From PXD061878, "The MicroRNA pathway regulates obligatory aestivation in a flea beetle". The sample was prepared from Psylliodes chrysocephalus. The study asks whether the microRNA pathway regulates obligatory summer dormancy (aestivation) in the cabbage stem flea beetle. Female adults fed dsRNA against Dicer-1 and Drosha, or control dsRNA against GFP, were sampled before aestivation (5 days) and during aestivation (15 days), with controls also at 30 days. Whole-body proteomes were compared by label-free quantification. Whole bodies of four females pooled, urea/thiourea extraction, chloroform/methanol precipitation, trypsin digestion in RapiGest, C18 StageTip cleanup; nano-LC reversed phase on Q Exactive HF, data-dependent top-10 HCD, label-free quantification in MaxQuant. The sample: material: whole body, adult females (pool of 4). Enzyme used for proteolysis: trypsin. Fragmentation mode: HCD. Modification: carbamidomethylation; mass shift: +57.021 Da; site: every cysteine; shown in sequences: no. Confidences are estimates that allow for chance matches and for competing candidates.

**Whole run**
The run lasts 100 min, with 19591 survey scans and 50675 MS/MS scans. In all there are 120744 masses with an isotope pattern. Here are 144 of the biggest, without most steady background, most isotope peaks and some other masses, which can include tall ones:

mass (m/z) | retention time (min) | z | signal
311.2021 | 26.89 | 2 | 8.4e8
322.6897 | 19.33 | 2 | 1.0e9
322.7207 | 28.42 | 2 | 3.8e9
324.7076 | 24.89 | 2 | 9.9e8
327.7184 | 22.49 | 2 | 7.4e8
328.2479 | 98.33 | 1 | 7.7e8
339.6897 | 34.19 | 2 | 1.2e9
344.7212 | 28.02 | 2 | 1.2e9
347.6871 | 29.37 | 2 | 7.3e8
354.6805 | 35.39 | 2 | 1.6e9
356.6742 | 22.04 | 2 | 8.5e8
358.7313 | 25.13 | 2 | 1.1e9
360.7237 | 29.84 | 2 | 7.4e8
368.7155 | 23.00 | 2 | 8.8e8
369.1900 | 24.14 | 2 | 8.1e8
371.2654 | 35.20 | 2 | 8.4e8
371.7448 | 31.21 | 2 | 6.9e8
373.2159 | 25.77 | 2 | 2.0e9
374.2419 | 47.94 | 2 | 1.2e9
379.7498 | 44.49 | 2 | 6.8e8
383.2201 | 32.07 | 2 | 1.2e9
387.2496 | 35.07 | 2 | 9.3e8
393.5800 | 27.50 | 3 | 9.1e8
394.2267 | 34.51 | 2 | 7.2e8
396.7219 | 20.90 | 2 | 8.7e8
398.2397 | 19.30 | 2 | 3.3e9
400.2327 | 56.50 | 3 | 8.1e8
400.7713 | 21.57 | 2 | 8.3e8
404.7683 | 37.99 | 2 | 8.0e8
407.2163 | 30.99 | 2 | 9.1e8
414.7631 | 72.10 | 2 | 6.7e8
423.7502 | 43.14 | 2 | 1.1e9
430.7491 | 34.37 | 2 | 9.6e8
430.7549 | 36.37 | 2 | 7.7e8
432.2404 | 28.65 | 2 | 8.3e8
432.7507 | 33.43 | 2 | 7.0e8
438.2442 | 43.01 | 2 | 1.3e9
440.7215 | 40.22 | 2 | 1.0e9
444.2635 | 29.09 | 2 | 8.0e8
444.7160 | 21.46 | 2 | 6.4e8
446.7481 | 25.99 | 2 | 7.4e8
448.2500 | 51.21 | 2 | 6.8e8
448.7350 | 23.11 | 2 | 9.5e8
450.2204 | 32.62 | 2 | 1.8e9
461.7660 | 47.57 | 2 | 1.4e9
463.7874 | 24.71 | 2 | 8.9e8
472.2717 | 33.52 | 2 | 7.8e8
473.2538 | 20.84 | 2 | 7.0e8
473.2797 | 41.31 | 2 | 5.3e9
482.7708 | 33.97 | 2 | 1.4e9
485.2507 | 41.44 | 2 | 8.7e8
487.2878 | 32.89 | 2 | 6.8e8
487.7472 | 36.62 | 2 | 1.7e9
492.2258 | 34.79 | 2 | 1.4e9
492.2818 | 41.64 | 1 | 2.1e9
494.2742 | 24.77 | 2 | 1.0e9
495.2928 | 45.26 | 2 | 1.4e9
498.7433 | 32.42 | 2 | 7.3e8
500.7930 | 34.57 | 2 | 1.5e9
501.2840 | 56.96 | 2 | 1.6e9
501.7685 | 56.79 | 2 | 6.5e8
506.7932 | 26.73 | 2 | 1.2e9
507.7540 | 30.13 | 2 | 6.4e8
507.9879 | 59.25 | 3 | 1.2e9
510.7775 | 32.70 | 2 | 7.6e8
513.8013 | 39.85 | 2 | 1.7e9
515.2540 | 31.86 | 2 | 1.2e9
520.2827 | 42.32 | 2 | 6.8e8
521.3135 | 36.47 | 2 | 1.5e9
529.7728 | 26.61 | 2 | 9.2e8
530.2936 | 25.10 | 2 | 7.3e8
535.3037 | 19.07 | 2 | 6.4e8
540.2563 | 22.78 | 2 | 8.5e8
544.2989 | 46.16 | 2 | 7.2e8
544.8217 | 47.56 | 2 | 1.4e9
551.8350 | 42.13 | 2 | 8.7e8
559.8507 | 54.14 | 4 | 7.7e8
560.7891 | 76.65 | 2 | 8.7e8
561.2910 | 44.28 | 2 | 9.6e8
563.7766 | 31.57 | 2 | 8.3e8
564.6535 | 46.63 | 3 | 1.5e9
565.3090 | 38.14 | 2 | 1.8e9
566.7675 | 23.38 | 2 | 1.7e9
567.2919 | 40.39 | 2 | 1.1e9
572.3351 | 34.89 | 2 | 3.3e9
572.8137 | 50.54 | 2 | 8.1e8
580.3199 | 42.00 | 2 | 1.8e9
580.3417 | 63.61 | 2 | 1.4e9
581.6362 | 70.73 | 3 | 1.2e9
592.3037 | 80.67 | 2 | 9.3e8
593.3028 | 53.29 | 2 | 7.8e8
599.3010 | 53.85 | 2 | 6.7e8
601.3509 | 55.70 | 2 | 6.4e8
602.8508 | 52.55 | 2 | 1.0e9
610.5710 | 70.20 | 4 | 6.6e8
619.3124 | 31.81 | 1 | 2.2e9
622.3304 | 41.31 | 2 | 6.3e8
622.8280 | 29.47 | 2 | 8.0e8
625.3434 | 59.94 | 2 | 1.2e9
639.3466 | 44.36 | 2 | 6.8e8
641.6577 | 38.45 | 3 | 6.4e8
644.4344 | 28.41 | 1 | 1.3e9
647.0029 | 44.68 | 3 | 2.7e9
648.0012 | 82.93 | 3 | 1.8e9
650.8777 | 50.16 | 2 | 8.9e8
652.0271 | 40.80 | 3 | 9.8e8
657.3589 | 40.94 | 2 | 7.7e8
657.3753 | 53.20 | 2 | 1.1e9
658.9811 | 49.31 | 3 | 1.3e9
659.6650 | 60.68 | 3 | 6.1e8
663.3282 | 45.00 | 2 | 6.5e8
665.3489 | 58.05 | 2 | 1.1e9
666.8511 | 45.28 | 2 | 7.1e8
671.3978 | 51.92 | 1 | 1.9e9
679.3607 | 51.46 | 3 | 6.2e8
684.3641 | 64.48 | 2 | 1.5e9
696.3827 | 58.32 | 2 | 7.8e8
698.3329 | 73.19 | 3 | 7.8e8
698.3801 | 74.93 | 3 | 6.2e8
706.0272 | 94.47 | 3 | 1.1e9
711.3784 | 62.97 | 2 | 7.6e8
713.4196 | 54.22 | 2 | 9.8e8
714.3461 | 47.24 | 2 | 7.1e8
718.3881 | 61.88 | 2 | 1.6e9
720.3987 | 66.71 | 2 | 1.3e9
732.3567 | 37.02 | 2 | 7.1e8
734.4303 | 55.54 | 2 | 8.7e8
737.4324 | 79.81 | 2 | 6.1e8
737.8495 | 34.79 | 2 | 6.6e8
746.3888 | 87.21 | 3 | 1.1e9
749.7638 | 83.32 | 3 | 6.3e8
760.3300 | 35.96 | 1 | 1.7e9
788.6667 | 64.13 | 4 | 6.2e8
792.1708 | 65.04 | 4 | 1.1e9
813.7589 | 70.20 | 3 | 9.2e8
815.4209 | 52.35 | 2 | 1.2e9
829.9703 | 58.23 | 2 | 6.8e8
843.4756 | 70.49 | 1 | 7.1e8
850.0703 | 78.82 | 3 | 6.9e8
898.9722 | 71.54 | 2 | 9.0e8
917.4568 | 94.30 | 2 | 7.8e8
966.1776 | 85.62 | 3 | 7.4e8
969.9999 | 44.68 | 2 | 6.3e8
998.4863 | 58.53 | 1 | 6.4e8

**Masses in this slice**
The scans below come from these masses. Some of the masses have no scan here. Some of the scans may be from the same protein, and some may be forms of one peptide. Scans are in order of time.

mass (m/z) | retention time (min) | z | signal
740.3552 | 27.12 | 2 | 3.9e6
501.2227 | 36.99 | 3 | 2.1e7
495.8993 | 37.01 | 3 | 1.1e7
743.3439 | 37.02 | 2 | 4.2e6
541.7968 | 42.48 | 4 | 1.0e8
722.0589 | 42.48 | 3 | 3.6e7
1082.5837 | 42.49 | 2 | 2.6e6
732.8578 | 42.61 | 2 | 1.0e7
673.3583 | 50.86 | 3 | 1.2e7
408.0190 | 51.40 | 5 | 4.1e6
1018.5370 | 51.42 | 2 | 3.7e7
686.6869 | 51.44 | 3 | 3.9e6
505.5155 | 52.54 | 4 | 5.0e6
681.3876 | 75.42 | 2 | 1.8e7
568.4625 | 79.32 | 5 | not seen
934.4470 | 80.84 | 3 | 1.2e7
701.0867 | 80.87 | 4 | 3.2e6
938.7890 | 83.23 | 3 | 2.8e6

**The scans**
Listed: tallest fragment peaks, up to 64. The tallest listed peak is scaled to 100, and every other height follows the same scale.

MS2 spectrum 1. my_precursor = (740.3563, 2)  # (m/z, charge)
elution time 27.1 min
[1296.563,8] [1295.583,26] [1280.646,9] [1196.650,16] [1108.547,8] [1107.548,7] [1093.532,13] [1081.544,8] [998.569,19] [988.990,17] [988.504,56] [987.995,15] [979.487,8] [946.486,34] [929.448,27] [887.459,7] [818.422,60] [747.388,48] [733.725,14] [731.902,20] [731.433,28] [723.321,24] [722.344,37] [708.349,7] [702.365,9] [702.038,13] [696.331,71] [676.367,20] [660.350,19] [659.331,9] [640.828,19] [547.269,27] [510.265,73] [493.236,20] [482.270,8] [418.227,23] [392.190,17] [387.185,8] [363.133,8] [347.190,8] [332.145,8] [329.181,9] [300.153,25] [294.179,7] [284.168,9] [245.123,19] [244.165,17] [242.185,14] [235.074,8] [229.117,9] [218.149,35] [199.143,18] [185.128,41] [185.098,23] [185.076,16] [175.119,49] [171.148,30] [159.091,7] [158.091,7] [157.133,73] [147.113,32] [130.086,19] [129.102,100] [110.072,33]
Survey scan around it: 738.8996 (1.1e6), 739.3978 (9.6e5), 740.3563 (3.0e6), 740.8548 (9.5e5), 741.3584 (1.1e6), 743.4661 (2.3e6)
Fragment assignments:
129.102	y1-H2O
130.086	y1-NH3
147.113	y1
157.133	a2
185.128	b2
218.149	y2
229.117	int. LD
235.074	int. SM[Oxidation]
300.153	b3
329.181	y3-H2O
347.190	y3
363.133	int. SM[Oxidation]Q
387.185	b4
418.227	y4
547.269	y5
660.350	y6
696.331	y13-NH3 2+
708.349	parent-CH4SO 2+
747.388	y7
818.422	y8
929.448	y9-NH3
946.486	y9
1093.532	y10
1295.583	y12
Call: ALDSM[Oxidation]QASLEAEAK (99%)
Source protein: Myosin heavy chain, muscle (PSYICH_LOCUS1747, A0A9P0CBR1)

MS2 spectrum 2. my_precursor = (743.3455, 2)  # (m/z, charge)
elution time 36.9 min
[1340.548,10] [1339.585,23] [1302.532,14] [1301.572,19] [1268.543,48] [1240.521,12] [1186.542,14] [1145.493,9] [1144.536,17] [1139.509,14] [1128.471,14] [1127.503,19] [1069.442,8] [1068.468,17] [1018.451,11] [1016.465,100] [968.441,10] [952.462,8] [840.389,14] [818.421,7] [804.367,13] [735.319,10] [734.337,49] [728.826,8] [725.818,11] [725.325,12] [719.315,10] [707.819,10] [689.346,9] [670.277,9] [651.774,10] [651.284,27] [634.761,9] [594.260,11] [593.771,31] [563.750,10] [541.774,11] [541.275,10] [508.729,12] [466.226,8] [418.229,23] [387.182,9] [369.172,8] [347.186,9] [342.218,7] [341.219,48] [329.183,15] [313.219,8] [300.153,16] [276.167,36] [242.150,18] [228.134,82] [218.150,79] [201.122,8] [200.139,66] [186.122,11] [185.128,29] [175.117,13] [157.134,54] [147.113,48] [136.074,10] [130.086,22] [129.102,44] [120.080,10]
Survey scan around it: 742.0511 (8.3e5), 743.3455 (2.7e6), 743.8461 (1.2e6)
Relative to scan 1, the neutral mass is about 5.98 Da heavier. Shared peaks include that scan's b2, b3, b4, y1, y2, y3 and y4. Shifted by that mass: that scan's y12 to 1301.572.
Fragment assignments:
129.102	y1-H2O
130.086	y1-NH3
147.113	y1
157.134	a2
185.128	b2
200.139	y2-H2O
201.122	y2-NH3
218.150	y2
300.153	b3
329.183	y3-H2O
347.186	y3
369.172	b4-H2O
387.182	b4
418.229	y4
593.771	y11 2+
651.284	y12 2+
707.819	y13 2+
734.337	parent-H2O 2+
804.367	b8
1068.468	b10
1139.509	b11
1186.542	y11
1268.543	b12
1301.572	y12
1339.585	b13
Call: ALDSMQASLEAEAK, carrying a sodium ion in place of a proton (+21.982 Da) at an undetermined site (90%)
Source protein: Myosin heavy chain, muscle (PSYICH_LOCUS1747, A0A9P0CBR1)

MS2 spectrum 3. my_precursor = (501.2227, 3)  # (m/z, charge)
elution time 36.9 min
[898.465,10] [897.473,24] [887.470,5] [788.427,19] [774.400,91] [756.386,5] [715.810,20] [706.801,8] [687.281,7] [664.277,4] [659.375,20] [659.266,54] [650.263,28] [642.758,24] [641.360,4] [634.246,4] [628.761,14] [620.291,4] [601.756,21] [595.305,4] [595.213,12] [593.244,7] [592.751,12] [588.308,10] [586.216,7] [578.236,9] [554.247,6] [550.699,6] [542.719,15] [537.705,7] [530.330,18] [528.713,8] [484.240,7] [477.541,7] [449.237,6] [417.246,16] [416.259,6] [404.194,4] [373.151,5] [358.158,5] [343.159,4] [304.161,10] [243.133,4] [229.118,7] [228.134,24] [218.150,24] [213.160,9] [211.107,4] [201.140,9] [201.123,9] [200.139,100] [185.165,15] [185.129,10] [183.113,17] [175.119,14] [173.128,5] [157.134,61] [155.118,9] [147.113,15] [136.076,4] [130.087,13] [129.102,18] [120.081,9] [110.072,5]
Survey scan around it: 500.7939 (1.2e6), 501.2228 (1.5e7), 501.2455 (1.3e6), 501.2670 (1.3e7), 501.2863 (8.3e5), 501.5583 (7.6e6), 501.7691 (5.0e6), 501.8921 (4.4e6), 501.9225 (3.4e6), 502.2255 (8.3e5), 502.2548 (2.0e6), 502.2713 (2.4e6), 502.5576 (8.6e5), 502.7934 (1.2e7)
Fragment assignments:
129.102	y1-H2O
130.087	y1-NH3
147.113	y1
157.134	a2
185.129	b2
200.139	y2-H2O
201.123	y2-NH3
218.150	y2
477.541	y13 3+
592.751	y11-H2O 2+
593.244	y11-NH3 2+
601.756	y11 2+
650.263	y12-H2O 2+
659.266	y12 2+
706.801	y13-H2O 2+
715.810	y13 2+
Call: ALDSMQASLEAEAK plus a calcium ion in place of two protons (+37.947 Da), site not determined (40%)
Source protein: Myosin heavy chain, muscle (PSYICH_LOCUS1747, A0A9P0CBR1), if the peptide is right

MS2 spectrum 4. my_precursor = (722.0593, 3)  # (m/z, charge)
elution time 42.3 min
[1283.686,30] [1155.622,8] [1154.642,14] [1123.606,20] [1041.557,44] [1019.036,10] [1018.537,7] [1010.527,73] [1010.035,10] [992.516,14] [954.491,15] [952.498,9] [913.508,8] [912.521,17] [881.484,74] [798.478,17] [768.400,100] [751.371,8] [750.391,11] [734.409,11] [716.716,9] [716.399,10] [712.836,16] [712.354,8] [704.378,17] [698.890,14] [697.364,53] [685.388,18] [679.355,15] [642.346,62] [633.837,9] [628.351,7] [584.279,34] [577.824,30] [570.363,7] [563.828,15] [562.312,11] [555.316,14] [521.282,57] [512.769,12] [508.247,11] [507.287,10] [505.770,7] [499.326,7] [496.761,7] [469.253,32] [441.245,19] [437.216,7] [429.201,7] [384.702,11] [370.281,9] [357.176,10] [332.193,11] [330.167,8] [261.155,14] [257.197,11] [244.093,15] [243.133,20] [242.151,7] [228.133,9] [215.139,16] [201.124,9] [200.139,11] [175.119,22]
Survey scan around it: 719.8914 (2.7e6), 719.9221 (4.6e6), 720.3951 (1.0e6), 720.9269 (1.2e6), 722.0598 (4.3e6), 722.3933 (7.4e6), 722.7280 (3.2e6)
Fragment assignments:
200.139	int. IN-CO
215.139	int. LE-CO
228.133	int. IN
243.133	int. LE
244.093	int. NE
257.197	b2
261.155	y2
332.193	y3
357.176	int. INE
370.281	b3
384.702	y7 2+
429.201	int. LEAD
437.216	int. ALDH
441.245	y8 2+
469.253	y4
496.761	y9-H2O 2+
499.326	b4
505.770	y9 2+
512.769	b9-NH3 2+
521.282	b9 2+
562.312	y10 2+
570.363	b5
577.824	b10 2+
584.279	y5
633.837	b11-NH3 2+
642.346	b11 2+
679.355	y6-H2O
685.388	b6
697.364	y6
698.890	b12 2+
734.409	b13 2+
750.391	y7-H2O
751.371	y7-NH3
768.400	y7
798.478	b7
881.484	y8
912.521	b8
954.491	y17 2+
992.516	y9-H2O
1010.527	y9
1018.537	y18 2+
1019.036	y18 2+ isotope
1041.557	b9
1123.606	y10
1154.642	b10
1283.686	b11
Call: KKLEADINELEIALDHANK (99%)
Source protein: Myosin heavy chain, muscle (PSYICH_LOCUS1747, A0A9P0CBR1)

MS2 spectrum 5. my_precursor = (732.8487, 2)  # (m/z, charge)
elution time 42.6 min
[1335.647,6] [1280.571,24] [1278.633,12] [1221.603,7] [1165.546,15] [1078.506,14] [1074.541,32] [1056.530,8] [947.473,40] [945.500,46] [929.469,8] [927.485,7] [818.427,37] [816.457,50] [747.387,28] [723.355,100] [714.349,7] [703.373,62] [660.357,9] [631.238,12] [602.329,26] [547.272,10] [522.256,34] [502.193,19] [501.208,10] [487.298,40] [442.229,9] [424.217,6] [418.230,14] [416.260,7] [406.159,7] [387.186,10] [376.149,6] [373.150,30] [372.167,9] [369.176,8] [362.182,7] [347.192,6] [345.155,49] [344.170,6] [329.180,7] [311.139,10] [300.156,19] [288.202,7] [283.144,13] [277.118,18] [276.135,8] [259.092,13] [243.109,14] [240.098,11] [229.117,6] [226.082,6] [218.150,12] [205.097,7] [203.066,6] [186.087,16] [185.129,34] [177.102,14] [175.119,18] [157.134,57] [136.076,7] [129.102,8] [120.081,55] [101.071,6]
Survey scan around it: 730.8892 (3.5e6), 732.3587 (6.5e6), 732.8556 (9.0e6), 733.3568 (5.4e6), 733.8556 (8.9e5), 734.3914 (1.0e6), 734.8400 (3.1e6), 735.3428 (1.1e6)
Relative to scan 1, the neutral mass is about 15.02 Da lighter. The peaks in common include that scan's b4, y2, y3, y4, y5, y6, y7 and y8. Shifted by that mass: scan 1's y10 to 1078.506, y12 to 1280.571.
Fragment assignments:
129.102	y1-H2O
157.134	a2
185.129	b2
218.150	y2
300.156	b3
329.180	y3-H2O
347.192	y3
369.176	b4-H2O
387.186	b4
418.230	y4
547.272	y5
660.357	y6
747.387	y7
818.427	y8
929.469	y9-H2O
947.473	y9
1078.506	y10
1165.546	y11
1280.571	y12
Call: ALDSMQ[Deamidated]ASLEAEAK (99%)
Source protein: Myosin heavy chain, muscle (PSYICH_LOCUS1747, A0A9P0CBR1)

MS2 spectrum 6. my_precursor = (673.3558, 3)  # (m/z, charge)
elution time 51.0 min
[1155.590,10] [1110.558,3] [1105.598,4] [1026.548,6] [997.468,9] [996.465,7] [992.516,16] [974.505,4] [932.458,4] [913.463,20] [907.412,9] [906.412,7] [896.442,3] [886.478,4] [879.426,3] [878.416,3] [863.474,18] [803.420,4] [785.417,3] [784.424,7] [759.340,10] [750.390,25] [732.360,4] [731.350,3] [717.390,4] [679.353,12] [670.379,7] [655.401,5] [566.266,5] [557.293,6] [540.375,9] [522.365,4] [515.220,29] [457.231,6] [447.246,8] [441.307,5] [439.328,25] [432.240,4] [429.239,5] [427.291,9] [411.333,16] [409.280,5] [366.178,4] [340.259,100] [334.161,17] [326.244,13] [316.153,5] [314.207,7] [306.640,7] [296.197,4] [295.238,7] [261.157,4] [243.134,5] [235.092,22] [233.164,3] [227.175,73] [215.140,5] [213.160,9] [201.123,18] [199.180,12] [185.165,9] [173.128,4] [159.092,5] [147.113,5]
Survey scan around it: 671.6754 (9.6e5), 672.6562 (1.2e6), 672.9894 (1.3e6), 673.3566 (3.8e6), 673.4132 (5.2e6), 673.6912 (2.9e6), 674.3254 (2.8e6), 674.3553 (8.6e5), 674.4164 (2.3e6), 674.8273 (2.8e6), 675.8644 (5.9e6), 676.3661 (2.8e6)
Fragment assignments:
147.113	y1
261.157	y2
432.240	y8 2+
457.231	b8 2+
557.293	b5
566.266	y5
670.379	b6
679.353	y6
750.390	y7
784.424	b7
863.474	y8
896.442	b8-NH3
913.463	b8
974.505	y9-H2O
992.516	y9
1026.548	b9
1105.598	y10
1155.590	b10
Call: KLEADINELEIALD[Dehydrated]HANK (85%)
Source protein: Myosin heavy chain, muscle (PSYICH_LOCUS1747, A0A9P0CBR1)

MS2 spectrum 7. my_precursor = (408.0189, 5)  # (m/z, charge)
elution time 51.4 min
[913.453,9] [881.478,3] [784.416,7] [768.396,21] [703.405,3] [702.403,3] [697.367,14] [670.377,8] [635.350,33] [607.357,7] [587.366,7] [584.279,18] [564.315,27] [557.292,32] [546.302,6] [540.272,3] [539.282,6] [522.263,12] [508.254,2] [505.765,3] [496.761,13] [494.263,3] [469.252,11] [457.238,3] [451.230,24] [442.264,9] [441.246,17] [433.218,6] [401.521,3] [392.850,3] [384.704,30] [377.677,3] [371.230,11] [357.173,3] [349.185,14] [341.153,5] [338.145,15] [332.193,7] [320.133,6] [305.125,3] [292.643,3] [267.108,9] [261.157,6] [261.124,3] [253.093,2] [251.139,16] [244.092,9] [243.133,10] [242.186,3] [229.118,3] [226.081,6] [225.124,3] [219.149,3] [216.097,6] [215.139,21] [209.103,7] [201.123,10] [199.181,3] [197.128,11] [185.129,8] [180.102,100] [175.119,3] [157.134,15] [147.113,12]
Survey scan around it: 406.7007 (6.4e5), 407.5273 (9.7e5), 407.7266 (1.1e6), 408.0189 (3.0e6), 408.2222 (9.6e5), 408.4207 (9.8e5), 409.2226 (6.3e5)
Compared with scan 6, this peptide measures about 18.01 Da heavier. Shared peaks include that scan's b5, b6, b7, b8, b8 2+, y1 and y2. Moved by the same mass, divided by the ion's charge: that scan's y5 to 584.279, y6 to 697.367, y7 to 768.396, y8 to 881.478, y8 2+ to 441.246.
Fragment assignments:
147.113	y1
242.186	b2
261.157	y2
292.643	y5 2+
332.193	y3
349.185	y6 2+
371.230	b3
384.704	y7 2+
441.246	y8 2+
442.264	b4
457.238	b8 2+
469.252	y4
496.761	y9-H2O 2+
505.765	y9 2+
539.282	b5-H2O
540.272	b5-NH3
557.292	b5
584.279	y5
670.377	b6
697.367	y6
768.396	y7
784.416	b7
881.478	y8
913.453	b8
Call: KLEADINELEIALDHANK (99%)
Source protein: Myosin heavy chain, muscle (PSYICH_LOCUS1747, A0A9P0CBR1)

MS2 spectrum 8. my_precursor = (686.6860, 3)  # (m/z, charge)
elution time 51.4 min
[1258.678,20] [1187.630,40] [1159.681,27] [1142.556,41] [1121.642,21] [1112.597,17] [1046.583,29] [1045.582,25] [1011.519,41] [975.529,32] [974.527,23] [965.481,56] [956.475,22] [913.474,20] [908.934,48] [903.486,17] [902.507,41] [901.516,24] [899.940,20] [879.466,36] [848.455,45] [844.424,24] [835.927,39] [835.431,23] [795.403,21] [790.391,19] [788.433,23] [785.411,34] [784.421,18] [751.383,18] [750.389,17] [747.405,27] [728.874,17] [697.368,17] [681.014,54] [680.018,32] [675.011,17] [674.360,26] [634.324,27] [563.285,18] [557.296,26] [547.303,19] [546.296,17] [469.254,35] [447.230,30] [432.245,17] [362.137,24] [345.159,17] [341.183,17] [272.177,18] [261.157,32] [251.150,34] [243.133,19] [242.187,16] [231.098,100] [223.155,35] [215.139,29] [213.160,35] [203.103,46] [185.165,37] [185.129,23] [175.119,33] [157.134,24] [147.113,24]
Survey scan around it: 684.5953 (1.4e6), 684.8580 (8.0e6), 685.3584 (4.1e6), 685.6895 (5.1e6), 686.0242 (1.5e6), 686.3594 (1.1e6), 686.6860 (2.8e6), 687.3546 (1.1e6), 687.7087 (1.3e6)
Against scan 7, the neutral mass is about 21.98 Da heavier. Shared peaks include that scan's b2, b5, b7, b8, y1, y2, y4 and y6.
Fragment assignments:
147.113	y1
242.187	b2
261.157	y2
432.245	y8-H2O 2+
469.254	y4
557.296	b5
563.285	y15 3+
681.014	parent-NH3 3+
697.368	y6
728.874	b13-H2O 2+
750.389	y7-H2O
751.383	y13 2+
784.421	b7
795.403	b14 2+
844.424	y15 2+
899.940	y16-H2O 2+
908.934	y16 2+
913.474	b8
956.475	b17 2+
965.481	y17 2+
Call: KLEADINELEIALDHANK, carrying a sodium ion in place of a proton (+21.982 Da) at an undetermined site (90%)
Source protein: Myosin heavy chain, muscle (PSYICH_LOCUS1747, A0A9P0CBR1)

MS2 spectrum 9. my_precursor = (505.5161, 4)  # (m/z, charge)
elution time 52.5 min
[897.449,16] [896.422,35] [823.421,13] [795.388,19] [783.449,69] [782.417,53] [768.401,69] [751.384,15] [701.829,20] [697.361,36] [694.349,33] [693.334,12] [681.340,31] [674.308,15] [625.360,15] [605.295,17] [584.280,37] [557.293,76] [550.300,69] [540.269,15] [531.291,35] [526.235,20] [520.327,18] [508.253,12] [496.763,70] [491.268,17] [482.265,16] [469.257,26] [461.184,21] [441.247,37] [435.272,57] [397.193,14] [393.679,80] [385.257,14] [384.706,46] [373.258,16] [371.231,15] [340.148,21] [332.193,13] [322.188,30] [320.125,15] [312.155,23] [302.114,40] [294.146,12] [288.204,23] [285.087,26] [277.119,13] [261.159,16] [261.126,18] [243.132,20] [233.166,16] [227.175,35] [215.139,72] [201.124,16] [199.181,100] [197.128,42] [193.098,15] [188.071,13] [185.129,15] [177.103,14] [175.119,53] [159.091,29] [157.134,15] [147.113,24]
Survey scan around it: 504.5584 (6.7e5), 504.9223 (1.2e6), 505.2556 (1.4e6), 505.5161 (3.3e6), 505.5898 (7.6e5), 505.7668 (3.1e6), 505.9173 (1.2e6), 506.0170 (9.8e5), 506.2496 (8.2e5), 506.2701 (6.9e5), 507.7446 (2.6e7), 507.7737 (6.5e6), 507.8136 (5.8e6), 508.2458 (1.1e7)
Relative to scan 7, this peptide measures about 17.02 Da lighter. The peaks in common include that scan's y2, y3, y4, y5, y6, y7, y7 2+ and y8 2+.
Fragment assignments:
147.113	y1
261.159	y2
332.193	y3
371.231	b3
384.706	y7 2+
441.247	y8 2+
469.257	y4
496.763	y9-H2O 2+
540.269	b5-NH3
557.293	b5
584.280	y5
697.361	y6
751.384	y7-NH3
768.401	y7
Call: KLEADIN[Ammonia-loss]ELEIALDHANK (70%)
Source protein: Myosin heavy chain, muscle (PSYICH_LOCUS1747, A0A9P0CBR1), if the peptide is right

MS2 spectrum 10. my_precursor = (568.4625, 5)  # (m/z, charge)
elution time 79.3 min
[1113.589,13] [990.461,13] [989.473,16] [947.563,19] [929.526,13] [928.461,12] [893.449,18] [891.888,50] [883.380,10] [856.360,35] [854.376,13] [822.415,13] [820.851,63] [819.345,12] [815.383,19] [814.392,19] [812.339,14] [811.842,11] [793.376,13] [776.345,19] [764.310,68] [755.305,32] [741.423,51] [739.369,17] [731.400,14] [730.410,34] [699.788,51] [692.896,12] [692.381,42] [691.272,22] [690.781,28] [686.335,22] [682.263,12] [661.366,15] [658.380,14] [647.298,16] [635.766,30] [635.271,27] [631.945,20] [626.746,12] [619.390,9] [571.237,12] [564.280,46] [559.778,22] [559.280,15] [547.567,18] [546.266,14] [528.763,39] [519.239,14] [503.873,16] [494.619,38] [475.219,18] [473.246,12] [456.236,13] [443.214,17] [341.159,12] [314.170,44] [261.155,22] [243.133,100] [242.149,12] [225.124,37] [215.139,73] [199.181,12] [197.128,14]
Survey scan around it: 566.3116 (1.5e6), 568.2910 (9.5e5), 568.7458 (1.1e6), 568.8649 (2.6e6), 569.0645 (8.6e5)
Fragment assignments:
215.139	a2
225.124	b2-H2O
242.149	int. LQ
243.133	b2
261.155	y2
314.170	b3
443.214	b4
519.239	y4
528.763	b9 2+
564.280	b10 2+
635.271	y11 2+
647.298	y5
686.335	b6
690.781	y12-H2O 2+
691.272	y12-NH3 2+
699.788	y12 2+
755.305	y13-H2O 2+
764.310	y13 2+
776.345	y6
811.842	y14-H2O 2+
812.339	y14-NH3 2+
815.383	b7
820.851	y14 2+
883.380	y16-NH3 2+
891.888	y16 2+
928.461	b8
Call: LEAEKDELQAALEEAEAALEQEENK, carrying a calcium ion in place of two protons (+37.947 Da) at an undetermined site (90%)
Source protein: Myosin heavy chain, muscle (PSYICH_LOCUS1747, A0A9P0CBR1)

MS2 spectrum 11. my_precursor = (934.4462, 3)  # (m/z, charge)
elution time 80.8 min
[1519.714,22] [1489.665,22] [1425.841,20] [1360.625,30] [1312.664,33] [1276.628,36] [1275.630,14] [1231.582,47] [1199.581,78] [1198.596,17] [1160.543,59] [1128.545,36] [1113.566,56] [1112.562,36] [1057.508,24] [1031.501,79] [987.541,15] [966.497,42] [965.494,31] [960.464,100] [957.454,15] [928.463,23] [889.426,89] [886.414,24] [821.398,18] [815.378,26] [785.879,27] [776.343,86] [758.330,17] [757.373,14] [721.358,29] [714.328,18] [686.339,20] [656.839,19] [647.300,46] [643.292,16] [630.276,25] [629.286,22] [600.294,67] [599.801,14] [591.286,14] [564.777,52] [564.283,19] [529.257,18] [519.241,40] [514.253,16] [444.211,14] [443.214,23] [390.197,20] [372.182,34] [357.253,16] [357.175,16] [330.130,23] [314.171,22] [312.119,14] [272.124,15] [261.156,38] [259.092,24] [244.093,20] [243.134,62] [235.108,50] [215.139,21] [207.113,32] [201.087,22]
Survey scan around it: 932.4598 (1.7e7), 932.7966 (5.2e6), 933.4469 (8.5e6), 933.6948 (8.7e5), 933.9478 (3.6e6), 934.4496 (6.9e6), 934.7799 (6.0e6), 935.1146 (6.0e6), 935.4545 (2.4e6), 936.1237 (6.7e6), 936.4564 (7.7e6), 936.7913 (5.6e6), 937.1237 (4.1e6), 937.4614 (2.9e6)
Against scan 10, the neutral mass is about 36.96 Da lighter. Shared peaks include scan 10's b4, b6, b7, b8, y2, y4, y5 and y6.
Fragment assignments:
201.087	int. EA
215.139	a2
243.134	b2
244.093	int. EN
259.092	int. EE
261.156	y2
272.124	int. Q[Deamidated]AA
312.119	int. EAE-H2O
314.171	b3
330.130	int. EAE
390.197	y3
443.214	b4
444.211	int. AEKD
519.241	y4
529.257	b9 2+
564.777	b10 2+
591.286	b11-H2O 2+
600.294	b11 2+
629.286	y5-H2O
630.276	y5-NH3
647.300	y5
656.839	b12 2+
686.339	b6
721.358	b13 2+
758.330	y6-H2O
776.343	y6
785.879	b14 2+
815.378	b7
821.398	b15 2+
889.426	y7
928.463	b8
960.464	y8
1031.501	y9
1057.508	b9
1128.545	b10
1160.543	y10
1199.581	b11
1231.582	y11
1312.664	b12
1360.625	y12
1489.665	y13
Call: LEAEKDELQ[Deamidated]AALEEAEAALEQEENK (99%)
Source protein: Myosin heavy chain, muscle (PSYICH_LOCUS1747, A0A9P0CBR1)

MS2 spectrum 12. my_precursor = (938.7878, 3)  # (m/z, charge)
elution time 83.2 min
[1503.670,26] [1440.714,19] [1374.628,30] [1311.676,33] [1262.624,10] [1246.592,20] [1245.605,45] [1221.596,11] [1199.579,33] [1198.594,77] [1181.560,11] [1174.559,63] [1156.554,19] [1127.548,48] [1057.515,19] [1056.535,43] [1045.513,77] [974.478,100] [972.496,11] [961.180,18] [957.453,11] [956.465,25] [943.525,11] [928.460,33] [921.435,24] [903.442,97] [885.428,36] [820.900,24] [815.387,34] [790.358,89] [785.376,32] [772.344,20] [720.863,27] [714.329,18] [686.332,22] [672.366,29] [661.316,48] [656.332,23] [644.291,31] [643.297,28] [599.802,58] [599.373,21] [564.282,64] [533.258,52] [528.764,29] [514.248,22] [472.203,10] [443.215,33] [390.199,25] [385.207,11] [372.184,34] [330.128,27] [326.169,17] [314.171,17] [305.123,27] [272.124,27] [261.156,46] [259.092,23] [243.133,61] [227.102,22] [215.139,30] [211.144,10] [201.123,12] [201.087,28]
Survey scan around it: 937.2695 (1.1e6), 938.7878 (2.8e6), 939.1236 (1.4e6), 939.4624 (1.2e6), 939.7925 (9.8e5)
Compared with scan 11, the neutral mass is about 13.02 Da heavier. Shared peaks include that scan's b2, b3, b4, b6, b7, b8, y2 and y3.
Fragment assignments:
201.087	int. EA
215.139	a2
243.133	b2
259.092	int. EE
261.156	y2
272.124	int. QE[Methyl]
314.171	b3
330.128	int. EAE
372.184	y3-H2O
385.207	int. AALE
390.199	y3
443.215	b4
514.248	y9-H2O 2+
528.764	b9 2+
533.258	y4
564.282	b10 2+
599.802	b11 2+
643.297	y5-H2O
644.291	y5-NH3
656.332	b12 2+
661.316	y5
686.332	b6
720.863	b13 2+
772.344	y6-H2O
785.376	b14 2+
790.358	y6
815.387	b7
820.900	b15 2+
885.428	b16 2+
903.442	y7
928.460	b8
956.465	b18 2+
957.453	y8-NH3
974.478	y8
1045.513	y9
1056.535	b9
1127.548	b10
1156.554	y10-H2O
1174.559	y10
1181.560	b11-NH3
1198.594	b11
1245.605	y11
1311.676	b12
1374.628	y12
1440.714	b13
1503.670	y13
Call: LEAEKDELQAALEEAEAALEQE[Methyl]ENK (90%)
Source protein: Myosin heavy chain, muscle (PSYICH_LOCUS1747, A0A9P0CBR1)

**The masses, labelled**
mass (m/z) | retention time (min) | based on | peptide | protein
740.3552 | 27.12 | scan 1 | ALDSM[Oxidation]QASLEAEAK | Myosin heavy chain, muscle (A0A9P0CBR1)
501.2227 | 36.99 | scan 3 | ALDSMQASLEAEAK and a calcium ion in place of two protons (+37.947 Da), position not fixed by the fragments (only a guess) | Myosin heavy chain, muscle (A0A9P0CBR1), if the peptide is right
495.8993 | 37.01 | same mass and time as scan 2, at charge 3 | ALDSMQASLEAEAK + a sodium ion in place of a proton (+21.982 Da) (site open) | Myosin heavy chain, muscle (A0A9P0CBR1)
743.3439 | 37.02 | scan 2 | ALDSMQASLEAEAK and a sodium ion in place of a proton (+21.982 Da), position not fixed by the fragments | Myosin heavy chain, muscle (A0A9P0CBR1)
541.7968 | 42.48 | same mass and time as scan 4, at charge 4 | KKLEADINELEIALDHANK | Myosin heavy chain, muscle (A0A9P0CBR1)
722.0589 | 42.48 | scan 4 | KKLEADINELEIALDHANK | Myosin heavy chain, muscle (A0A9P0CBR1)
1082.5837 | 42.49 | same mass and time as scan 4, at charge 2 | KKLEADINELEIALDHANK | Myosin heavy chain, muscle (A0A9P0CBR1)
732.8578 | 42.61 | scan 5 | ALDSMQ[Deamidated]ASLEAEAK | Myosin heavy chain, muscle (A0A9P0CBR1)
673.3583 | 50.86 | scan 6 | KLEADINELEIALD[Dehydrated]HANK | Myosin heavy chain, muscle (A0A9P0CBR1)
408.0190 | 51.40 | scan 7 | KLEADINELEIALDHANK | Myosin heavy chain, muscle (A0A9P0CBR1)
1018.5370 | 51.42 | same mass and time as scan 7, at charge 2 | KLEADINELEIALDHANK | Myosin heavy chain, muscle (A0A9P0CBR1)
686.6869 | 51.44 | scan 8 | KLEADINELEIALDHANK with a sodium ion in place of a proton (+21.982 Da) (unlocalised) | Myosin heavy chain, muscle (A0A9P0CBR1)
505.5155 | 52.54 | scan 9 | KLEADIN[Ammonia-loss]ELEIALDHANK (uncertain) | Myosin heavy chain, muscle (A0A9P0CBR1), if the peptide is right
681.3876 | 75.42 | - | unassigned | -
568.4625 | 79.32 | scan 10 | LEAEKDELQAALEEAEAALEQEENK and a calcium ion in place of two protons (+37.947 Da), position not fixed by the fragments | Myosin heavy chain, muscle (A0A9P0CBR1)
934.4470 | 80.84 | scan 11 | LEAEKDELQ[Deamidated]AALEEAEAALEQEENK | Myosin heavy chain, muscle (A0A9P0CBR1)
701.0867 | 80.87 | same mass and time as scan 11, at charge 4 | LEAEKDELQ[Deamidated]AALEEAEAALEQEENK | Myosin heavy chain, muscle (A0A9P0CBR1)
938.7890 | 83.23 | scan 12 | LEAEKDELQAALEEAEAALEQE[Methyl]ENK | Myosin heavy chain, muscle (A0A9P0CBR1)

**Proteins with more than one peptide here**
- Scans 1, 2, 4, 5, 6, 7, 8, 10, 11 and 12: 4 peptides of Myosin heavy chain, muscle (PSYICH_LOCUS1747, A0A9P0CBR1). These scans cover residues 1530-1554, 1590-1603 and 1613-1631 of its 1962 residues. Scans 3 and 9 may belong here too.